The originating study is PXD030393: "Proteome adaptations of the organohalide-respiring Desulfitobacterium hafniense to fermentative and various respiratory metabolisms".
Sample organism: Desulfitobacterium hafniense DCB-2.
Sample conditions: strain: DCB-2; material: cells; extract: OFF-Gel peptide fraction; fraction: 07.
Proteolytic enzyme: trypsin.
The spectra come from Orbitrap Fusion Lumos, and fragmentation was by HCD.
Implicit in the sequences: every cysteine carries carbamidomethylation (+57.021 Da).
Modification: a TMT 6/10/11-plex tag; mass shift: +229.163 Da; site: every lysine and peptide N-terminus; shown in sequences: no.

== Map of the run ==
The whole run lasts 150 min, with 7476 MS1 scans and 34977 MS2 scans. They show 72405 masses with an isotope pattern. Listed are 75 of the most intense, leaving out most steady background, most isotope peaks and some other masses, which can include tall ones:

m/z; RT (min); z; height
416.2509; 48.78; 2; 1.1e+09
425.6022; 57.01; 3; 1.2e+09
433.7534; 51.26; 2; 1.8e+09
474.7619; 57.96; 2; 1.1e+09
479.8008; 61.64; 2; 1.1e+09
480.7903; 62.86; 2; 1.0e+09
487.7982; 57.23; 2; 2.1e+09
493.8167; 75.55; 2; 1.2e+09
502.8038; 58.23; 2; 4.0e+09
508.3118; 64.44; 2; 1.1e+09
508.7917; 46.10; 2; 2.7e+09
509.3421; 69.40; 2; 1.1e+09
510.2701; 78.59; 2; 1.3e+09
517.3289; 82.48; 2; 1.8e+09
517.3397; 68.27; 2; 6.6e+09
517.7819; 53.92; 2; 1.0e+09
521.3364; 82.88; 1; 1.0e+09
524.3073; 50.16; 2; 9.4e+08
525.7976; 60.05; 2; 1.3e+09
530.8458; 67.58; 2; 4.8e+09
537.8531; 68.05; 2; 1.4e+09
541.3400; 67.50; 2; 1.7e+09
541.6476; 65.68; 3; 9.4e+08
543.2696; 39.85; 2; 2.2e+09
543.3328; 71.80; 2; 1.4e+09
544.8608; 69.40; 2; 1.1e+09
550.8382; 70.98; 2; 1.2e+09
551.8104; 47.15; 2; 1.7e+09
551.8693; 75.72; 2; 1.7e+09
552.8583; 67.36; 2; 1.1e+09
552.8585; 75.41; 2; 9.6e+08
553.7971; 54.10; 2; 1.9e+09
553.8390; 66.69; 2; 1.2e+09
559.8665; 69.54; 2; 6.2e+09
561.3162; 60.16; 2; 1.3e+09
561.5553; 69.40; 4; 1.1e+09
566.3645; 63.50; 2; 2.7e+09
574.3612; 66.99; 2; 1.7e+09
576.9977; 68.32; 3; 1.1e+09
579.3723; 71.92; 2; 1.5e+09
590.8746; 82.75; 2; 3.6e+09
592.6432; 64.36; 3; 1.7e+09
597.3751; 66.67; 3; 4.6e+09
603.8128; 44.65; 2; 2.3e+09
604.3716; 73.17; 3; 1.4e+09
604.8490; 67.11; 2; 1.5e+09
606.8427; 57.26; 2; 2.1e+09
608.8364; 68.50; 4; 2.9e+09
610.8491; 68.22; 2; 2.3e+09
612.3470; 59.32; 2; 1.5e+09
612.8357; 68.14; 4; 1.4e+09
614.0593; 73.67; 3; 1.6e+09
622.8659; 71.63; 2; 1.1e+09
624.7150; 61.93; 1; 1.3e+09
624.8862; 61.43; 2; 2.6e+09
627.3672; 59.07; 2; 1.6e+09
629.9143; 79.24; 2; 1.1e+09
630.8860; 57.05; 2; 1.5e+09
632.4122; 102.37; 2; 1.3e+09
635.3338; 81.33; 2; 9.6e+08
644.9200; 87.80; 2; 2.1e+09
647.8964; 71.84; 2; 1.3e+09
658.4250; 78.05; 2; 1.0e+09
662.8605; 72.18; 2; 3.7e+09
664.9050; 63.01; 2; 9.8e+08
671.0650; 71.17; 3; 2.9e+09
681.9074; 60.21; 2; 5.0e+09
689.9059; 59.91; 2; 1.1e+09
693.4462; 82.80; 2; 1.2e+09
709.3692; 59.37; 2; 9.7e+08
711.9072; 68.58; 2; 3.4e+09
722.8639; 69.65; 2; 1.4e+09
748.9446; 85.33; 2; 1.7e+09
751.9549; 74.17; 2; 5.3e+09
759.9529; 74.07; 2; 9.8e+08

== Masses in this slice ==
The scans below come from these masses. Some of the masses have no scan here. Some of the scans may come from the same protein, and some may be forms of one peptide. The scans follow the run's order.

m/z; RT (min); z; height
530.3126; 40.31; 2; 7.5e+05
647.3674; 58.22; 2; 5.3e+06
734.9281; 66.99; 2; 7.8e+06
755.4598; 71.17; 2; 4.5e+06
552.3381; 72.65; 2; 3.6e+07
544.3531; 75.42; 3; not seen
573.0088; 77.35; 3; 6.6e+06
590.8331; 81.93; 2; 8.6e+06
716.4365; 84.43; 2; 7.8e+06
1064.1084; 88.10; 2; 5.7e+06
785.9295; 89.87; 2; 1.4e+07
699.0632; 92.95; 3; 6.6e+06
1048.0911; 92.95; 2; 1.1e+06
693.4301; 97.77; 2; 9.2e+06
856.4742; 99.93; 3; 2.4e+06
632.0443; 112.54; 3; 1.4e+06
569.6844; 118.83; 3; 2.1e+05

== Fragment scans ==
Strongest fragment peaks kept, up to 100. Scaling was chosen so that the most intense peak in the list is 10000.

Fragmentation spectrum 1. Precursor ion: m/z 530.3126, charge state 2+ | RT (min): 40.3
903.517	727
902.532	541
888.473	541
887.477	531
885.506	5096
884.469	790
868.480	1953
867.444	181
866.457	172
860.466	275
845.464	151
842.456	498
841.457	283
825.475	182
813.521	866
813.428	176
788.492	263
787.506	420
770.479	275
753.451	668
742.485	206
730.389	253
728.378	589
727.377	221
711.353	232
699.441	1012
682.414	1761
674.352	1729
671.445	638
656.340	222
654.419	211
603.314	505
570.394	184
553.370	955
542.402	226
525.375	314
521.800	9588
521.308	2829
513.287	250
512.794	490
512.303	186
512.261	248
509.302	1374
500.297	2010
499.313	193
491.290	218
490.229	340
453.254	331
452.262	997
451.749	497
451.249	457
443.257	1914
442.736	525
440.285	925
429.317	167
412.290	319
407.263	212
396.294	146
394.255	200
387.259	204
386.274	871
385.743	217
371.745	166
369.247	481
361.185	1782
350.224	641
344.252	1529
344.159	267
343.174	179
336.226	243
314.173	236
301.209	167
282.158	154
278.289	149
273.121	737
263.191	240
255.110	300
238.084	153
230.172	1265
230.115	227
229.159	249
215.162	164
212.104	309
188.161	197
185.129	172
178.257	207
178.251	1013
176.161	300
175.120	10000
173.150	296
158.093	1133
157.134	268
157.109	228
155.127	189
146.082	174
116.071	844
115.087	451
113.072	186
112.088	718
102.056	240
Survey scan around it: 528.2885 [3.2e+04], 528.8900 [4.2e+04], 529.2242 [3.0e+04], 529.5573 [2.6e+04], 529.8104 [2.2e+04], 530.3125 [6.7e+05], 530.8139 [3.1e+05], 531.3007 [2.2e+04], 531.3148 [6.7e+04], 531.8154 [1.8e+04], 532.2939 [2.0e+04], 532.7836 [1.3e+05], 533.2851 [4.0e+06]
Shortlist:
  RAIEADR, probability 99%
Protein: Replication-associated recombination protein A (Dhaf_3583, B8FQR3)
Fragment assignments: 175.120 is y1, 521.800 is precursor-NH3++, 885.506 is b6, 521.308 is precursor-H2O++, 868.480 is b6-NH3, 443.257 is b6++, 361.185 is y3, 682.414 is b4-NH3, 674.352 is y6, 230.172 is whole tag, 158.093 is y1-NH3, 699.441 is b4, 553.370 is b3-NH3, 440.285 is b2-NH3, 386.274 is b1, 273.121 is y2-NH3, 112.088 is immonium R-NH3, 753.451 is b5-NH3, 350.224 is b4++, 671.445 is a4, 603.314 is y5, 490.229 is y4, 770.479 is b5, 157.134 is int. AI-CO, 344.159 is y3-NH3, 102.056 is immonium E, 314.173 is int. AIE, 157.109 is y1-H2O, 542.402 is a3, 656.340 is y6-H2O, 385.743 is b5++, 742.485 is a5, 570.394 is b3, 343.174 is y3-H2O, 185.129 is int. AI, 429.317 is a2

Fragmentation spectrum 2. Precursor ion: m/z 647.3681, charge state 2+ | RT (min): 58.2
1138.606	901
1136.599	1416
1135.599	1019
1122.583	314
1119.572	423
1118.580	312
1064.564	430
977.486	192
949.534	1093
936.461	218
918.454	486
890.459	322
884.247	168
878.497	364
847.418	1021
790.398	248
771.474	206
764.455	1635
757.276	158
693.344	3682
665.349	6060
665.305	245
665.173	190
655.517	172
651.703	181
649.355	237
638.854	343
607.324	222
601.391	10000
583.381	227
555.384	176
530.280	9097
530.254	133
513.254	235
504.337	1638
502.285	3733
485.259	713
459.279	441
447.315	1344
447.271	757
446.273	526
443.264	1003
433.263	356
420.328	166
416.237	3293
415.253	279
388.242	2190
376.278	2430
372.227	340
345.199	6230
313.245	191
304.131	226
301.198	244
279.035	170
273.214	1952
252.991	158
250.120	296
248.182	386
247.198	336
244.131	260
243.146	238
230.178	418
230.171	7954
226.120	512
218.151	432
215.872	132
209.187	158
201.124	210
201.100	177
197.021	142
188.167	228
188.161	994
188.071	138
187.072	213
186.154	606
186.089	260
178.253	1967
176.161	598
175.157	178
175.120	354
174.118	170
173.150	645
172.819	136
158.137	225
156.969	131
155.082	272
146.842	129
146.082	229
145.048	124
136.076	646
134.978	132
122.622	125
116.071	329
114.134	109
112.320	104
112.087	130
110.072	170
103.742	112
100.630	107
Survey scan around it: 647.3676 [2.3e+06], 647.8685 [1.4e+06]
Shortlist:
  DANYPGAK, probability 99%
Protein: Replication-associated recombination protein A (Dhaf_3583, B8FQR3)
Fragment assignments: 601.391 is y4, 530.280 is b3, 230.171 is whole tag, 345.199 is b1, 665.349 is a4, 502.285 is a3, 693.344 is b4, 416.237 is b2, 376.278 is y1, 388.242 is a2, 504.337 is y3, 764.455 is y5, 447.315 is y2, 949.534 is y7, 847.418 is b6, 136.076 is immonium Y, 226.120 is int. PGA, 918.454 is b7, 878.497 is y6, 638.854 is precursor-NH3++, 890.459 is a7, 155.082 is int. PG, 186.089 is int. AN, 790.398 is b5, 301.198 is y4++, 513.254 is b3-NH3, 583.381 is y4-H2O

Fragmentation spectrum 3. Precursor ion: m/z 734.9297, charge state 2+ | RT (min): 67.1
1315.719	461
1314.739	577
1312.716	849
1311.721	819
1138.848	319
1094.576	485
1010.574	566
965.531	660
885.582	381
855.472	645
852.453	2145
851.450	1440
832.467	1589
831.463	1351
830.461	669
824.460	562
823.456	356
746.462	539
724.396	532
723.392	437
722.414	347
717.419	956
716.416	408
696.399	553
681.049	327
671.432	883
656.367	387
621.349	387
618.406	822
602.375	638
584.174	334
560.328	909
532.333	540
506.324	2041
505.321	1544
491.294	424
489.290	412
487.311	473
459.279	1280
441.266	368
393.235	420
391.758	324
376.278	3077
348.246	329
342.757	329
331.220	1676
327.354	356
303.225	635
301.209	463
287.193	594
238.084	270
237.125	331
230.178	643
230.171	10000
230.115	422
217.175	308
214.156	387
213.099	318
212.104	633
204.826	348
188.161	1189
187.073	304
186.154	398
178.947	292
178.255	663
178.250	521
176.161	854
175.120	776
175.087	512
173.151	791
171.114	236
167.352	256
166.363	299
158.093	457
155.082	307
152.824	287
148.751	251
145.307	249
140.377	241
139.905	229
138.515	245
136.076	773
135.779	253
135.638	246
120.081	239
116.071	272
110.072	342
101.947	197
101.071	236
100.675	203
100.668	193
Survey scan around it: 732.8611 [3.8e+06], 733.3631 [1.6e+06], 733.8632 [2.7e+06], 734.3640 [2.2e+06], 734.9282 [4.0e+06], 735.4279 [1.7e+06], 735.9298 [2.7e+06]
Shortlist:
  TQTYQIEK, probability 99%
Protein: Phosphatidylserine decarboxylase proenzyme (psd, B8FQ96)
Fragment assignments: 230.171 is whole tag, 376.278 is y1, 331.220 is b1, 505.321 is y2, 851.450 is b5, 459.279 is b2, 560.328 is b3, 618.406 is y3, 136.076 is immonium Y, 303.225 is a1, 1010.574 is y6, 532.333 is a3, 746.462 is y4, 487.311 is y2-H2O, 723.392 is b4, 441.266 is b2-H2O, 823.456 is a5, 101.071 is immonium Q

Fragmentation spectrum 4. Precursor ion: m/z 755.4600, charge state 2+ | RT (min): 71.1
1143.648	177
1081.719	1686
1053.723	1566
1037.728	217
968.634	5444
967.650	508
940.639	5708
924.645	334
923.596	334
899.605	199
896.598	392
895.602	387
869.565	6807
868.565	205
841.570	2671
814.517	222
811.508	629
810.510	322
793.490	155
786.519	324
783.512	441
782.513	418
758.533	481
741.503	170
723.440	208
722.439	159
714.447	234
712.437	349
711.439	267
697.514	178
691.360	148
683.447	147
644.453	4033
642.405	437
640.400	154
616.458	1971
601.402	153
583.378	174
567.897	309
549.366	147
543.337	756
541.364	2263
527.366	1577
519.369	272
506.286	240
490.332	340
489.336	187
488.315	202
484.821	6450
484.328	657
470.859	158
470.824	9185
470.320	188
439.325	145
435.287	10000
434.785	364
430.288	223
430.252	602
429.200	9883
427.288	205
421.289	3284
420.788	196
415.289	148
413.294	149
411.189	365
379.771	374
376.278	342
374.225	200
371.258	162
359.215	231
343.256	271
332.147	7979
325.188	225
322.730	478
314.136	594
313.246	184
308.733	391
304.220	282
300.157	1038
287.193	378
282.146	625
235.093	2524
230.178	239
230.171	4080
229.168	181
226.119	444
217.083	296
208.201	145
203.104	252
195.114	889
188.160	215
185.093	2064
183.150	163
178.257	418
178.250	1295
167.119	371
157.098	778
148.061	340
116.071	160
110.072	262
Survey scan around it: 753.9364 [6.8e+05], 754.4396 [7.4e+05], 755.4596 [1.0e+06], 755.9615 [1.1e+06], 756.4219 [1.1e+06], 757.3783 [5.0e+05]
Shortlist:
  GKPQVIPPSE, probability 99%
Protein: Replication-associated recombination protein A (Dhaf_3583, B8FQR3)
Fragment assignments: 429.200 is y4, 332.147 is y3, 869.565 is b4, 484.821 is b5++, 940.639 is a5, 968.634 is b5, 230.171 is whole tag, 644.453 is b2, 841.570 is a4, 235.093 is y2, 541.364 is b6++, 185.093 is int. PS, 616.458 is a2, 1081.719 is b6, 1053.723 is a6, 195.114 is int. PP, 157.098 is int. PS-CO, 282.146 is int. PPS, 314.136 is y3-H2O, 226.119 is int. PQ, 287.193 is b1, 167.119 is int. PP-CO, 411.189 is y4-H2O, 148.061 is y1, 217.083 is y2-H2O, 325.188 is int. PQV, 583.378 is int. KPQ, 741.503 is b3

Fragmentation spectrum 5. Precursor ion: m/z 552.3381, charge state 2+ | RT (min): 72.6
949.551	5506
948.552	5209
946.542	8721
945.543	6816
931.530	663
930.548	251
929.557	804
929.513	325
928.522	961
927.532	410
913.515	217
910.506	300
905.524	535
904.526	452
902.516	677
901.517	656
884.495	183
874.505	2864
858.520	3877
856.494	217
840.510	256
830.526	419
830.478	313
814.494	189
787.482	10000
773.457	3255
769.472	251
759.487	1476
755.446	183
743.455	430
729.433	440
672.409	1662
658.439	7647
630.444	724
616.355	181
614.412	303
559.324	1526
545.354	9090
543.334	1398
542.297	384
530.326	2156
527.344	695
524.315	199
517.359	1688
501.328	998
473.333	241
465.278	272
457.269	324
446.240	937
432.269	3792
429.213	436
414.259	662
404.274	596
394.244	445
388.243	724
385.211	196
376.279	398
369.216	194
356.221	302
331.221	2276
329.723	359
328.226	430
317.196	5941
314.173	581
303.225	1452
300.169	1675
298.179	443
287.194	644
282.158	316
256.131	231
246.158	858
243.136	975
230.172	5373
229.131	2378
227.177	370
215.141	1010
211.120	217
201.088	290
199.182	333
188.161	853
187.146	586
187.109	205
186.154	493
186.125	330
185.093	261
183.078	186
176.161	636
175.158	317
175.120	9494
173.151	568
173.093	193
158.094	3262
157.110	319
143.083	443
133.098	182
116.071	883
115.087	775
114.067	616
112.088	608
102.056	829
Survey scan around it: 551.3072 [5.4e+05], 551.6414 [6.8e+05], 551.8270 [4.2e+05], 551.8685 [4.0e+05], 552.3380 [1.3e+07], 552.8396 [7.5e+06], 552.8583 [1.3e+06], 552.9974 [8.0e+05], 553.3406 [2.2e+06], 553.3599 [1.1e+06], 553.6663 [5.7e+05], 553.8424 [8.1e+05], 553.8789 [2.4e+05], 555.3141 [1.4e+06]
Shortlist:
  TTLLEAAR, probability 99%
Protein: Zinc metalloprotease (Dhaf_3701, B8FR30)
Fragment assignments: 787.482 is b5, 175.120 is y1, 545.354 is b3, 658.439 is b4, 317.196 is y3, 230.172 is whole tag, 858.520 is b6, 432.269 is b2, 158.094 is y1-NH3, 773.457 is y7, 229.131 is y2-NH3, 331.221 is b1, 517.359 is a3, 300.169 is y3-NH3, 672.409 is y6, 559.324 is y5, 759.487 is a5, 303.225 is a1, 543.334 is precursor-H2O++, 215.141 is int. TL, 243.136 is int. LE, 446.240 is y4, 246.158 is y2, 102.056 is immonium E, 929.557 is b7, 115.087 is int. AA-CO, 630.444 is a4, 527.344 is b3-H2O, 414.259 is b2-H2O, 112.088 is immonium R-NH3, 404.274 is a2, 187.146 is int. TL-CO, 314.173 is int. LEA, 143.083 is int. AA, 429.213 is y4-NH3, 328.226 is int. TLL, 830.526 is a6, 542.297 is y5-NH3, 227.177 is int. LL, 199.182 is int. LL-CO, 457.269 is int. TLLE, 157.110 is y1-H2O, 356.221 is int. LLE, 201.088 is int. EA, 840.510 is b6-H2O, 769.472 is b5-H2O, 385.211 is int. LEAA, 173.093 is int. EA-CO, 183.078 is int. EA-H2O, 755.446 is y7-H2O

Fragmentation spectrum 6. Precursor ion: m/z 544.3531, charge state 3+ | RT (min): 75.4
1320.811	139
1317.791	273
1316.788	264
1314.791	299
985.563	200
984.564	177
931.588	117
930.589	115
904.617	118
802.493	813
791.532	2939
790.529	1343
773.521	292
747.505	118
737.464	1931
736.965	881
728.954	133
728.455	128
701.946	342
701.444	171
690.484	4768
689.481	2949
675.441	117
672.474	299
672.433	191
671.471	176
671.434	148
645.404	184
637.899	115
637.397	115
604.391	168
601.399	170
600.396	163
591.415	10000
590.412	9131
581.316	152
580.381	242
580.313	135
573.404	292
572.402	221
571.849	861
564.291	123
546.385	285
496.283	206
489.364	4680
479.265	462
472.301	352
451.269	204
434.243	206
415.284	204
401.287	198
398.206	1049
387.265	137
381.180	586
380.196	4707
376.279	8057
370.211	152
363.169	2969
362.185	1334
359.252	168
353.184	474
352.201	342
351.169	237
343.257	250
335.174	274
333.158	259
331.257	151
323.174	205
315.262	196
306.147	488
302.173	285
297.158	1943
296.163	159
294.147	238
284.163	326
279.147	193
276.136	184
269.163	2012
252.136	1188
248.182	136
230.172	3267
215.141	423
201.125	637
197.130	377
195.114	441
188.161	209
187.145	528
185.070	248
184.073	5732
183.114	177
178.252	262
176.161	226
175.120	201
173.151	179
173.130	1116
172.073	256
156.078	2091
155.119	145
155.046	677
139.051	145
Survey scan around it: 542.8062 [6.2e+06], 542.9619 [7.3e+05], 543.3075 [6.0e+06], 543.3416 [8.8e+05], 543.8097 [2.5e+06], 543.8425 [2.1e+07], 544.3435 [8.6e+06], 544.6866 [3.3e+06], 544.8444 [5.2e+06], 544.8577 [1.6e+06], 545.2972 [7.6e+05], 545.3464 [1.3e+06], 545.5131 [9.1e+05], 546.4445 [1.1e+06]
Shortlist:
  LEKPTDLK, probability 98%
Protein: Peptidase M42 family protein (Dhaf_2766, B8FX71)
Fragment assignments: 376.279 is y1, 489.364 is y2, 230.172 is whole tag, 571.849 is b6++, 802.493 is y5, 472.301 is b2, 343.257 is b1, 580.381 is y6++, 415.284 is b3++, 315.262 is a1, 359.252 is y1-NH3, 604.391 is y3

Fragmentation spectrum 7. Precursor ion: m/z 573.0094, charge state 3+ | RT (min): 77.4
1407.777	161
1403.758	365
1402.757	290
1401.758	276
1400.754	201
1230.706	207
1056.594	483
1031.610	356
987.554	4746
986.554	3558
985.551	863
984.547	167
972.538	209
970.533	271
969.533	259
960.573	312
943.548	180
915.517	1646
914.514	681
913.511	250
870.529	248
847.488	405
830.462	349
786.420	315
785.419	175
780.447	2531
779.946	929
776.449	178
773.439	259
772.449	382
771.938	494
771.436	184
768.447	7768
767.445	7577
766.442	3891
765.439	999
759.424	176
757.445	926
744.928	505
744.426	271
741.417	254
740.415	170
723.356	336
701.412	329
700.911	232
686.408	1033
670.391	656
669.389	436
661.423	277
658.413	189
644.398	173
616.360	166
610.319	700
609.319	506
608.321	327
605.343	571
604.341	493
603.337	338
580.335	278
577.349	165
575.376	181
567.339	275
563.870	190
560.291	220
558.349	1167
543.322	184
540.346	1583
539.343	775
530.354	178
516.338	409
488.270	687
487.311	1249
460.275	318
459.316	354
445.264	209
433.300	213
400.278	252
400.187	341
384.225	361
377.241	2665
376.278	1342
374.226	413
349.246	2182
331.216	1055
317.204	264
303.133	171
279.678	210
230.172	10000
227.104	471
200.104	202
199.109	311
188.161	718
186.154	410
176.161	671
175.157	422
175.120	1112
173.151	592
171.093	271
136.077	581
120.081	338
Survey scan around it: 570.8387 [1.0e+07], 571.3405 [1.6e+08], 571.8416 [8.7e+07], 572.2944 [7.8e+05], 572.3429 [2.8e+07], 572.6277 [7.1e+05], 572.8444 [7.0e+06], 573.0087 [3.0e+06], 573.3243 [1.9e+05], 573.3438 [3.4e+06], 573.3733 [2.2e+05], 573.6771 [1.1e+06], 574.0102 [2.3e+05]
Shortlist:
  SGLAQALADKER, probability 99%
Protein: Replication-associated recombination protein A (Dhaf_3583, B8FQR3)
Fragment assignments: 230.172 is whole tag, 487.311 is b3, 558.349 is b4, 175.120 is y1, 331.216 is y3++, 686.408 is b5, 757.445 is b6, 1056.594 is b9, 374.226 is b2, 847.488 is y5, 1031.610 is y7, 459.316 is a3, 830.462 is y5-NH3, 701.412 is y11++ isotope, 960.573 is y6, 580.335 is y8++, 661.423 is y3, 567.339 is precursor-NH3+++, 317.204 is b1, 870.529 is b7, 700.911 is y11++, 1230.706 is y9, 658.413 is a5, 943.548 is y6-NH3, 530.354 is a4, 776.449 is y4, 759.424 is y4-NH3, 644.398 is y3-NH3, 740.415 is b6-NH3

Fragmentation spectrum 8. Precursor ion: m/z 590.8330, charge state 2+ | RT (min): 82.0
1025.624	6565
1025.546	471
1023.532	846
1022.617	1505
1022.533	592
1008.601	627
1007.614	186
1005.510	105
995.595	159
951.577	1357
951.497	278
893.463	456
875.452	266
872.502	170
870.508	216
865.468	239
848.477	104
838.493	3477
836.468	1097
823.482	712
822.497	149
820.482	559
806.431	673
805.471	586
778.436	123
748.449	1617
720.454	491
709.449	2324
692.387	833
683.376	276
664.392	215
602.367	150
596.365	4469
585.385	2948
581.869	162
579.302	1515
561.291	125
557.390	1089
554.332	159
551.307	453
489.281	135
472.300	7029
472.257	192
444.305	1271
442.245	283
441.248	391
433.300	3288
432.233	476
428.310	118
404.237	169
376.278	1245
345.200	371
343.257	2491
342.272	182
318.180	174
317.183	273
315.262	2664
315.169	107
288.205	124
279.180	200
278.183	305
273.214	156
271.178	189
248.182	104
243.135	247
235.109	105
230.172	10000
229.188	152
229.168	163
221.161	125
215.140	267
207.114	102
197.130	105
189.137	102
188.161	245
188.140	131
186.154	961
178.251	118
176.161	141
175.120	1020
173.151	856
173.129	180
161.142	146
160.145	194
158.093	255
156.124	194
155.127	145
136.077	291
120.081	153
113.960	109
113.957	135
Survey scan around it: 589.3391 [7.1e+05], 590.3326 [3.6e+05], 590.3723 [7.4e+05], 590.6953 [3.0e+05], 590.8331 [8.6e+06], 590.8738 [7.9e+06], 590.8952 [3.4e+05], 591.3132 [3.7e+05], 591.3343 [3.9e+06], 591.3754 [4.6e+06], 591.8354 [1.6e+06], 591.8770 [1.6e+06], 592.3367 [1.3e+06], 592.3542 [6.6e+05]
Shortlist:
  DSFINSLR, probability 90%
Protein: Periplasmic binding protein (Dhaf_3249, B8G1L5)
Fragment assignments: 230.172 is whole tag, 579.302 is b3, 836.468 is y7, 175.120 is y1, 692.387 is b4, 806.431 is b5, 432.233 is b2, 893.463 is b6, 551.307 is a3, 345.200 is b1, 875.452 is b6-H2O, 158.093 is y1-NH3, 865.468 is a6, 664.392 is a4, 472.257 is y4-NH3, 271.178 is y2-NH3, 404.237 is a2, 120.081 is immonium F, 602.367 is y5, 489.281 is y4, 561.291 is b3-H2O, 288.205 is y2, 778.436 is a5

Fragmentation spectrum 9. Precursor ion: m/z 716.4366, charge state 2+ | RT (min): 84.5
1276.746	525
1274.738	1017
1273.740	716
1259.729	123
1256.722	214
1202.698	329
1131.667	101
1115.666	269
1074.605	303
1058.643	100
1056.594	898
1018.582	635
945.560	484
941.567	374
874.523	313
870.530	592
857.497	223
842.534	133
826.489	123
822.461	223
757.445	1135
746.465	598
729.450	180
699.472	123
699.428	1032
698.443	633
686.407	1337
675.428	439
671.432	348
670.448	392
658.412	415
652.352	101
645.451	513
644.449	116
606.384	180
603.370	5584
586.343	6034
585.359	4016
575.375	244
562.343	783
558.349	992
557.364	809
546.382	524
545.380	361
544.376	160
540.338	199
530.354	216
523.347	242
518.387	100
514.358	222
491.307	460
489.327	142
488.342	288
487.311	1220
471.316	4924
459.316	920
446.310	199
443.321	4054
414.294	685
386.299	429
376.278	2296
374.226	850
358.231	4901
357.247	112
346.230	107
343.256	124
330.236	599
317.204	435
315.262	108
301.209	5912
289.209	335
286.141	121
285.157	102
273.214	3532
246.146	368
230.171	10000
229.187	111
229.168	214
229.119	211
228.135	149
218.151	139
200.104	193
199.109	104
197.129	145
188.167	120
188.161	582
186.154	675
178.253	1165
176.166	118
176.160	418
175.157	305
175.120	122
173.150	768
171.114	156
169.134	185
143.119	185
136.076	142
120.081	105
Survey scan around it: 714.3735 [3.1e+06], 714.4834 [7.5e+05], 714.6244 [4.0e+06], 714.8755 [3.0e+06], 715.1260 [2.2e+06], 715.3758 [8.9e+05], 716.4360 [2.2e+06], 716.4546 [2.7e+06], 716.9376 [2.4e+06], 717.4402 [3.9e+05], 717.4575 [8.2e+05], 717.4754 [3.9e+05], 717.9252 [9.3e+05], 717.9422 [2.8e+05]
Relative to scan 7, the neutral mass is about 285.15 Da lighter. Shared peaks include scan 7's b1, b2, b3, b4, b5, b6, b7 and b9. Moved by the same mass: scan 7's y3 to 376.278 (y1 here), y4 to 491.307 (y2 here), y5 to 562.343 (y3 here), y6 to 675.428 (y4 here), y7 to 746.465 (y5 here).
Shortlist:
  SGLAQALADK, probability 99%
Protein: Replication-associated recombination protein A (Dhaf_3583, B8FQR3)
Fragment assignments: 230.171 is whole tag, 376.278 is y1, 686.407 is b5, 487.311 is b3, 757.445 is b6, 558.349 is b4, 459.316 is a3, 1056.594 is b9, 374.226 is b2, 562.343 is y3, 746.465 is y5, 870.530 is b7, 945.560 is y7, 491.307 is y2, 675.428 is y4, 317.204 is b1, 658.412 is a5, 941.567 is b8, 289.209 is a1, 874.523 is y6, 1115.666 is y9, 857.497 is y6-NH3, 530.354 is a4, 540.338 is b4-H2O, 729.450 is a6, 842.534 is a7, 346.230 is a2, 1058.643 is y8

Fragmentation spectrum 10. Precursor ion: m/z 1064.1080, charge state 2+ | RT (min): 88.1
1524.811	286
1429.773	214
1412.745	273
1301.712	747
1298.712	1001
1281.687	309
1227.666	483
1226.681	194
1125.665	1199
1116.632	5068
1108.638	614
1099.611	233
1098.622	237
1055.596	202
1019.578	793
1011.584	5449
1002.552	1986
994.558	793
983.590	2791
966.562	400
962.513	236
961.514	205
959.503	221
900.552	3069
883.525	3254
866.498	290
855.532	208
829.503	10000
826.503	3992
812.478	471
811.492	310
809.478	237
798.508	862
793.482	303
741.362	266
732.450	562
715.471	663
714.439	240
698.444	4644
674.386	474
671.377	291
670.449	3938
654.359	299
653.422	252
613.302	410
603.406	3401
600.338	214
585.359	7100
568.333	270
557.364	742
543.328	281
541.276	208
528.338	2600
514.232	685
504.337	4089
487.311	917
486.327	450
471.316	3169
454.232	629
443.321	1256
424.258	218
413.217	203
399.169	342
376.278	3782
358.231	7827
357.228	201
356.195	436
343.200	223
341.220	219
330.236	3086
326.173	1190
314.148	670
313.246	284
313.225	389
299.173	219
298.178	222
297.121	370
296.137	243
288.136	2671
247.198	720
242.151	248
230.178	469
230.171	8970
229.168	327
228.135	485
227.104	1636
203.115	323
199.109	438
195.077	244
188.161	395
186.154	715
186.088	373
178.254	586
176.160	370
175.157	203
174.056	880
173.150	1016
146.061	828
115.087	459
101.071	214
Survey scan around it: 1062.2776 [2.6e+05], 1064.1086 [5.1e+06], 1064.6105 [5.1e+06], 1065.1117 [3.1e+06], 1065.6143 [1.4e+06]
Shortlist: unassigned

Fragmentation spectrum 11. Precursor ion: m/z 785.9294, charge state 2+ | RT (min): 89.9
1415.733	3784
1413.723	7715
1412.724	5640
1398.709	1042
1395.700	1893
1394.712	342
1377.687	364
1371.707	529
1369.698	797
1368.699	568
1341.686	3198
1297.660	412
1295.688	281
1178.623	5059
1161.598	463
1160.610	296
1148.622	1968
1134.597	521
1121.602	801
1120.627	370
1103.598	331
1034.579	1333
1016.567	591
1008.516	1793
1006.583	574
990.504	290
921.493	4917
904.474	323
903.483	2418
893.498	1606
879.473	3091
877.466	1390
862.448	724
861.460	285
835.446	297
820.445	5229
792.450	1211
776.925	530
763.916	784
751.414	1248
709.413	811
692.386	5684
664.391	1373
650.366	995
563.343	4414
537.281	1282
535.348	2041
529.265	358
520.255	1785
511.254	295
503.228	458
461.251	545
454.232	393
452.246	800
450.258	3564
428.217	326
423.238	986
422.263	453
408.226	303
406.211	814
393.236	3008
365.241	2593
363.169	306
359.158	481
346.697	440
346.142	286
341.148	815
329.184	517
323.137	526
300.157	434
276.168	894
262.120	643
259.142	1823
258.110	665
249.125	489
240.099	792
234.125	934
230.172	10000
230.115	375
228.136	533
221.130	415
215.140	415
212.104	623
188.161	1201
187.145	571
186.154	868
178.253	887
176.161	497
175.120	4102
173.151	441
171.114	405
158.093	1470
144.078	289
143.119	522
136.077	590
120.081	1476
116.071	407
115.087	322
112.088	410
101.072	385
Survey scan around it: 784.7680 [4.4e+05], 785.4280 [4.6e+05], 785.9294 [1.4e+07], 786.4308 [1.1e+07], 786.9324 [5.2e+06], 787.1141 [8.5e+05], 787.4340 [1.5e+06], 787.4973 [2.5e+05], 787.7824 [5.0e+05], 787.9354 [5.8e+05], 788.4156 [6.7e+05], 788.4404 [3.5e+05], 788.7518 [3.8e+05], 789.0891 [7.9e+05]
Shortlist:
  YGLEQTINFTR, probability 99%
Protein: Zinc metalloprotease (Dhaf_3701, B8FR30)
Fragment assignments: 230.172 is whole tag, 692.386 is b4, 820.445 is b5, 1178.623 is y10, 921.493 is b6, 563.343 is b3, 175.120 is y1, 450.258 is b2, 879.473 is y7, 393.236 is b1, 365.241 is a1, 903.483 is b6-H2O, 535.348 is a3, 1148.622 is b8, 259.142 is y2-NH3, 1008.516 is y8, 520.255 is y4-NH3, 893.498 is a6, 120.081 is immonium F, 158.093 is y1-NH3, 664.391 is a4, 1034.579 is b7, 537.281 is y4, 751.414 is y6, 792.450 is a5, 650.366 is y5, 423.238 is y3, 234.125 is int. NF-CO, 276.168 is y2, 341.148 is int. EQT-H2O, 406.211 is y3-NH3, 1121.602 is y9, 240.099 is int. EQ-H2O, 862.448 is y7-NH3, 258.110 is int. EQ, 262.120 is int. NF, 212.104 is int. QT-H2O, 1016.567 is b7-H2O, 136.077 is immonium Y, 1006.583 is a7, 187.145 is int. TI-CO, 228.136 is int. IN, 776.925 is precursor-H2O++, 143.119 is int. GL-CO, 329.184 is int. TIN, 249.125 is int. FT, 359.158 is int. EQT, 1161.598 is y10-NH3, 422.263 is a2, 300.157 is int. GLE, 215.140 is int. TI, 221.130 is int. FT-CO, 112.088 is immonium R-NH3, 171.114 is int. GL, 101.072 is immonium Q, 230.115 is int. QT, 1120.627 is a8, 1103.598 is y9-H2O, 428.217 is int. GLEQ, 904.474 is b6-NH3, 363.169 is int. NFT, 1160.610 is y10-H2O, 990.504 is y8-H2O, 861.460 is y7-H2O, 1295.688 is b9

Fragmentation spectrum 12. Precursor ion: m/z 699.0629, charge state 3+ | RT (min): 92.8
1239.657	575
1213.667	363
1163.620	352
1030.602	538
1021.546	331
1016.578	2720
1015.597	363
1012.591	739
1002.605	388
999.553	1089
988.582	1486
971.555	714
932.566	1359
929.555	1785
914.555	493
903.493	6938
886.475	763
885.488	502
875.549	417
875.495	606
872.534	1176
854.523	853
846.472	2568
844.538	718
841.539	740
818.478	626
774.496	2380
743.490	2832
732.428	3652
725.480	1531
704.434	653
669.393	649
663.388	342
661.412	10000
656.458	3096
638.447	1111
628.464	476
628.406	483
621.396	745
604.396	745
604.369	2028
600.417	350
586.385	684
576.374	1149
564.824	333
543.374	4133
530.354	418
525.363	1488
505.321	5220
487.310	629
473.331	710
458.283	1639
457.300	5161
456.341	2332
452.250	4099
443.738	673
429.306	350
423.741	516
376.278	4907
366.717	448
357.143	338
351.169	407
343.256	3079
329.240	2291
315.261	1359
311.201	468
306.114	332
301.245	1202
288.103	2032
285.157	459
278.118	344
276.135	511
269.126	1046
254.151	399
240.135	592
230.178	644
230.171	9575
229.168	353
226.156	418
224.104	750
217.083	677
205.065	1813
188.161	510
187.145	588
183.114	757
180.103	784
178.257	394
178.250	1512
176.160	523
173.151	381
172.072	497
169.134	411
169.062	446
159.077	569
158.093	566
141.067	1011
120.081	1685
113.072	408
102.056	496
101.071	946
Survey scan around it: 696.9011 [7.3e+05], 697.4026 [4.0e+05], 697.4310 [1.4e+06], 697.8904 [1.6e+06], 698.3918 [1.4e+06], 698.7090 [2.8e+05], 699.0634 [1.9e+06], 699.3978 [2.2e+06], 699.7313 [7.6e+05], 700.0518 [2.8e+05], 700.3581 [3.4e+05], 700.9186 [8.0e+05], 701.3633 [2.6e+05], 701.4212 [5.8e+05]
Shortlist:
  VQFQNGLM[Oxidation]GTIGVEK, probability 99%
Protein: Peptidase M42 family protein (Dhaf_2766, B8FX71)
Fragment assignments: 661.412 is y4, 230.171 is whole tag, 903.493 is b6, 505.321 is y2, 457.300 is b2, 376.278 is y1, 732.428 is b4, 1016.578 is b7, 846.472 is b5, 774.496 is y5, 329.240 is b1, 288.103 is int. M[Oxidation]GT-H2O, 604.369 is b3, 205.065 is int. M[Oxidation]G, 120.081 is immonium F, 988.582 is a7, 932.566 is y7, 301.245 is a1, 576.374 is a3, 999.553 is b7-NH3, 141.067 is int. GT-H2O, 101.071 is immonium Q, 886.475 is b6-NH3, 604.396 is y3, 586.385 is y3-H2O, 704.434 is a4, 487.310 is y2-H2O, 818.478 is a5, 875.495 is a6, 159.077 is int. GT, 276.135 is int. QF, 885.488 is b6-H2O, 172.072 is int. NG, 102.056 is immonium E, 914.555 is y7-H2O, 285.157 is int. NGL, 875.549 is y6, 1163.620 is b8, 429.306 is a2, 306.114 is int. M[Oxidation]GT

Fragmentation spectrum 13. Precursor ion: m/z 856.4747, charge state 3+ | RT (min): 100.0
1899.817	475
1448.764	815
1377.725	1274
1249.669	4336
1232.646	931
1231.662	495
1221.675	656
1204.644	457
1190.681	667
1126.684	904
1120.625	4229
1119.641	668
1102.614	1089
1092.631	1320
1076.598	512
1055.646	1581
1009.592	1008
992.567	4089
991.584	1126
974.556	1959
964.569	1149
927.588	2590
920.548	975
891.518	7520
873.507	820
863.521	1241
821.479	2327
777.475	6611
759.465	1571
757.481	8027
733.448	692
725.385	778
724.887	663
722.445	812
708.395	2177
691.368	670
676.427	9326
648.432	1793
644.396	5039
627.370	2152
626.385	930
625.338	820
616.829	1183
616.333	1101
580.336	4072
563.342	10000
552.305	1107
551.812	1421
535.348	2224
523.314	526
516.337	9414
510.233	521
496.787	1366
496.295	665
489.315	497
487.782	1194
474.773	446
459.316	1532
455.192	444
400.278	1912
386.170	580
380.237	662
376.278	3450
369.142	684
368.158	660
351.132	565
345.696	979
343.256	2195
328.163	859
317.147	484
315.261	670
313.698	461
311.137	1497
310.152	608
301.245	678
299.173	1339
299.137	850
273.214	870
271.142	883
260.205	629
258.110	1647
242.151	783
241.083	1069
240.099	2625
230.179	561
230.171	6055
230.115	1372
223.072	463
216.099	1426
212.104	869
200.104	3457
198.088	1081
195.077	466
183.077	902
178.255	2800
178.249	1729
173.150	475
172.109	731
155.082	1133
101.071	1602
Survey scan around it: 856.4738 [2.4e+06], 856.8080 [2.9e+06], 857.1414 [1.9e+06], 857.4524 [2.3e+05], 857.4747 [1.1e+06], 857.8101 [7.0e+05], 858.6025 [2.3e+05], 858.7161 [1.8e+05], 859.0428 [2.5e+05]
Shortlist:
  LGYITNTQEQAQAVLQGM[Oxidation]K, probability 99%
Protein: Periplasmic binding protein (Dhaf_3249, B8G1L5)
Fragment assignments: 563.342 is b3, 516.337 is y3-CH4SO, 676.427 is b4, 757.481 is y5-CH4SO, 891.518 is b6, 777.475 is b5, 230.171 is whole tag, 644.396 is y4-CH4SO, 1249.669 is b9, 1120.625 is b8, 992.567 is b7, 580.336 is y3, 200.104 is int. QA, 376.278 is y1, 240.099 is int. QE-H2O, 927.588 is y7-CH4SO, 821.479 is y5, 535.348 is a3, 343.256 is b1, 708.395 is y4, 974.556 is b7-H2O, 400.278 is b2, 648.432 is a4, 258.110 is int. QE, 101.071 is immonium Q, 1055.646 is y8-CH4SO, 759.465 is b5-H2O, 459.316 is y2-CH4SO, 216.099 is int. TN, 551.812 is y8-NH3++, 230.115 is int. TQ, 299.173 is int. QAV, 1092.631 is a8, 1377.725 is b10, 863.521 is a6, 487.782 is y7-NH3++, 964.569 is a7, 991.584 is y7, 1102.614 is b8-H2O, 198.088 is int. TN-H2O, 920.548 is y6, 1232.646 is b9-NH3, 1126.684 is y9-CH4SO, 271.142 is int. AQA, 212.104 is int. TQ-H2O, 328.163 is int. QAQ, 299.137 is int. TNT-H2O, 873.507 is b6-H2O, 1448.764 is b11, 242.151 is int. LQ, 172.109 is int. QA-CO, 691.368 is y4-NH3, 315.261 is a1, 1119.641 is y8, 1190.681 is y9, 496.295 is y7++, 368.158 is int. QEQ-H2O, 1221.675 is a9, 386.170 is int. QEQ, 523.314 is y2, 1231.662 is b9-H2O, 317.147 is int. TNT

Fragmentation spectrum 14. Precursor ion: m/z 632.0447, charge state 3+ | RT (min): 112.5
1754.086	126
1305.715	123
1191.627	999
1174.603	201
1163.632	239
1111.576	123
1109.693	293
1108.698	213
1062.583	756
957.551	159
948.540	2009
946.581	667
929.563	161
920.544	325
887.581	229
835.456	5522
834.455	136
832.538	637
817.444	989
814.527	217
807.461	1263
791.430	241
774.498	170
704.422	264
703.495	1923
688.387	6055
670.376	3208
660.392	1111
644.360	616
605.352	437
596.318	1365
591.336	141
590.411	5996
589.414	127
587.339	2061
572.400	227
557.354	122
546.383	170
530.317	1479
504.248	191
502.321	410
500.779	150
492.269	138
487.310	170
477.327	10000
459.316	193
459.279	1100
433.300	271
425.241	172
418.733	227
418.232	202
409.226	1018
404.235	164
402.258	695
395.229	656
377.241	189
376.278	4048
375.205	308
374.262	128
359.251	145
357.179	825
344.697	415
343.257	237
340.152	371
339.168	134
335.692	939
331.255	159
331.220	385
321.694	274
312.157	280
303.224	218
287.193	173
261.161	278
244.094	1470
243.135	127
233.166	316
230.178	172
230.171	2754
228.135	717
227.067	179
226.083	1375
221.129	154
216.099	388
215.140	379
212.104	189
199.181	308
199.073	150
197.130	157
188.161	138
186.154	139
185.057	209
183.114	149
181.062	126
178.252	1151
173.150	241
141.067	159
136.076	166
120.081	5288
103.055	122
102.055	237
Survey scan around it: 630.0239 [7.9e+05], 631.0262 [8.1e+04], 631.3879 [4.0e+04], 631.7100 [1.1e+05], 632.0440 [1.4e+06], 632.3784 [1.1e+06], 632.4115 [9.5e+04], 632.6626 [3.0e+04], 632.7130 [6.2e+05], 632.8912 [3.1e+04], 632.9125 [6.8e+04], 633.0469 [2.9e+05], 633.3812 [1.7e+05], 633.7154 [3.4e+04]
Shortlist:
  TAGAGTFLNELITK, probability 99%
Protein: Periplasmic binding protein (Dhaf_3249, B8G1L5)
Fragment assignments: 477.327 is y2, 688.387 is b6, 590.411 is y3, 835.456 is b7, 120.081 is immonium F, 376.278 is y1, 670.376 is b6-H2O, 230.171 is whole tag, 587.339 is b5, 948.540 is b8, 703.495 is y4, 530.317 is b4, 244.094 is int. NE, 226.083 is int. NE-H2O, 807.461 is a7, 660.392 is a6, 459.279 is b3, 1191.627 is b10, 817.444 is b7-H2O, 357.179 is int. LNE, 1062.583 is b9, 228.135 is int. LN, 402.258 is b2, 946.581 is y6, 832.538 is y5, 502.321 is a4, 216.099 is int. NE-CO, 331.220 is b1, 215.140 is int. IT, 920.544 is a8, 233.166 is int. FL-CO, 375.205 is int. FLN, 261.161 is int. FL, 1163.632 is a10, 102.055 is immonium E, 572.400 is y3-H2O, 303.224 is a1, 814.527 is y5-H2O, 1174.603 is b10-NH3, 459.316 is y2-H2O, 504.248 is int. FLNE, 287.193 is y3-NH3++, 929.563 is y6-NH3, 197.130 is int. IT-H2O, 359.251 is y1-NH3, 339.168 is int. LNE-H2O, 374.262 is a2, 243.135 is int. EL

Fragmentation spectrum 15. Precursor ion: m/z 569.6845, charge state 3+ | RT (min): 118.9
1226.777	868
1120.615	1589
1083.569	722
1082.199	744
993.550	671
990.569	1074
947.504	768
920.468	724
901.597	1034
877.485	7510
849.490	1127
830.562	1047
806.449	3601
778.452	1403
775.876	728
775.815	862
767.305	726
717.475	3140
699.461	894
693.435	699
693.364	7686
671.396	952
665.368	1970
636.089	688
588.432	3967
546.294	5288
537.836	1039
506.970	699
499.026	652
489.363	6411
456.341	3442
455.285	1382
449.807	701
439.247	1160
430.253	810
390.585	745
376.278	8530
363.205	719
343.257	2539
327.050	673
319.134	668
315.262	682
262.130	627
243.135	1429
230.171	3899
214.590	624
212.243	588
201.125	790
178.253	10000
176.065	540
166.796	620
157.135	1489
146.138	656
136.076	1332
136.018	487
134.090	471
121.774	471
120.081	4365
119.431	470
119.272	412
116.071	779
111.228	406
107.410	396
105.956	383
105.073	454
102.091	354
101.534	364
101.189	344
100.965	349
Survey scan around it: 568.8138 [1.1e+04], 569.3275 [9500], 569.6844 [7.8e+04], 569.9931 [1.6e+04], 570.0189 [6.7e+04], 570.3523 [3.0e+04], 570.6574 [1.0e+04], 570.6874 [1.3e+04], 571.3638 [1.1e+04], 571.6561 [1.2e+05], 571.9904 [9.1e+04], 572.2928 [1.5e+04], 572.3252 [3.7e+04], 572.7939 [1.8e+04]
Shortlist:
  VGCFIAIEVLK, probability 99%
Protein: Peptidase M42 family protein (Dhaf_2766, B8FX71)
Fragment assignments: 376.278 is y1, 693.364 is b4, 877.485 is b6, 489.363 is y2, 546.294 is b3, 120.081 is immonium F, 588.432 is y3, 230.171 is whole tag, 806.449 is b5, 717.475 is y4, 665.368 is a4, 243.135 is int. IE, 778.452 is a5, 849.490 is a6, 990.569 is b7, 830.562 is y5, 901.597 is y6, 699.461 is y4-H2O

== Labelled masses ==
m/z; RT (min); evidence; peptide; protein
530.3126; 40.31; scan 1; RAIEADR; Replication-associated recombination protein A (B8FQR3)
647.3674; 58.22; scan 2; DANYPGAK; Replication-associated recombination protein A (B8FQR3)
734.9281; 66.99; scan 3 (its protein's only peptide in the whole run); TQTYQIEK; psd (rests on one peptide)
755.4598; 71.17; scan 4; GKPQVIPPSE; Replication-associated recombination protein A (B8FQR3)
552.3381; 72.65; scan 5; TTLLEAAR; Zinc metalloprotease (B8FR30)
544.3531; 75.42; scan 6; LEKPTDLK; Peptidase M42 family protein (B8FX71)
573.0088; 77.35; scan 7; SGLAQALADKER; Replication-associated recombination protein A (B8FQR3)
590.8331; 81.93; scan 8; DSFINSLR; Periplasmic binding protein (B8G1L5)
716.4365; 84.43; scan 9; SGLAQALADK; Replication-associated recombination protein A (B8FQR3)
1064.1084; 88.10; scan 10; unknown; -
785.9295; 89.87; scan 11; YGLEQTINFTR; Zinc metalloprotease (B8FR30)
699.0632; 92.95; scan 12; VQFQNGLM[Oxidation]GTIGVEK; Peptidase M42 family protein (B8FX71)
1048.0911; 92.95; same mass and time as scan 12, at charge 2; VQFQNGLM[Oxidation]GTIGVEK; Peptidase M42 family protein (B8FX71)
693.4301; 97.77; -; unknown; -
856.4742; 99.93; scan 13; LGYITNTQEQAQAVLQGM[Oxidation]K; Periplasmic binding protein (B8G1L5)
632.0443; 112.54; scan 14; TAGAGTFLNELITK; Periplasmic binding protein (B8G1L5)
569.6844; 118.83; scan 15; VGCFIAIEVLK; Peptidase M42 family protein (B8FX71)

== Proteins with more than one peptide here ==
- Scans 1, 2, 4, 7 and 9: 5 peptides of Replication-associated recombination protein A (Dhaf_3583, B8FQR3). These scans cover residues 43-49, 173-184, 374-381 and 428-437 of its 437 residues.
- Scans 5 and 11: 2 peptides of Zinc metalloprotease (Dhaf_3701, B8FR30). These scans cover residues 221-239 of its 354 residues.
- Scans 6, 12 and 15: 3 peptides of Peptidase M42 family protein (Dhaf_2766, B8FX71). These scans cover residues 103-125 and 173-183 of its 336 residues.
- Scans 8, 13 and 14: 3 peptides of Periplasmic binding protein (Dhaf_3249, B8G1L5). These scans cover residues 137-144, 168-186 and 217-230 of its 322 residues.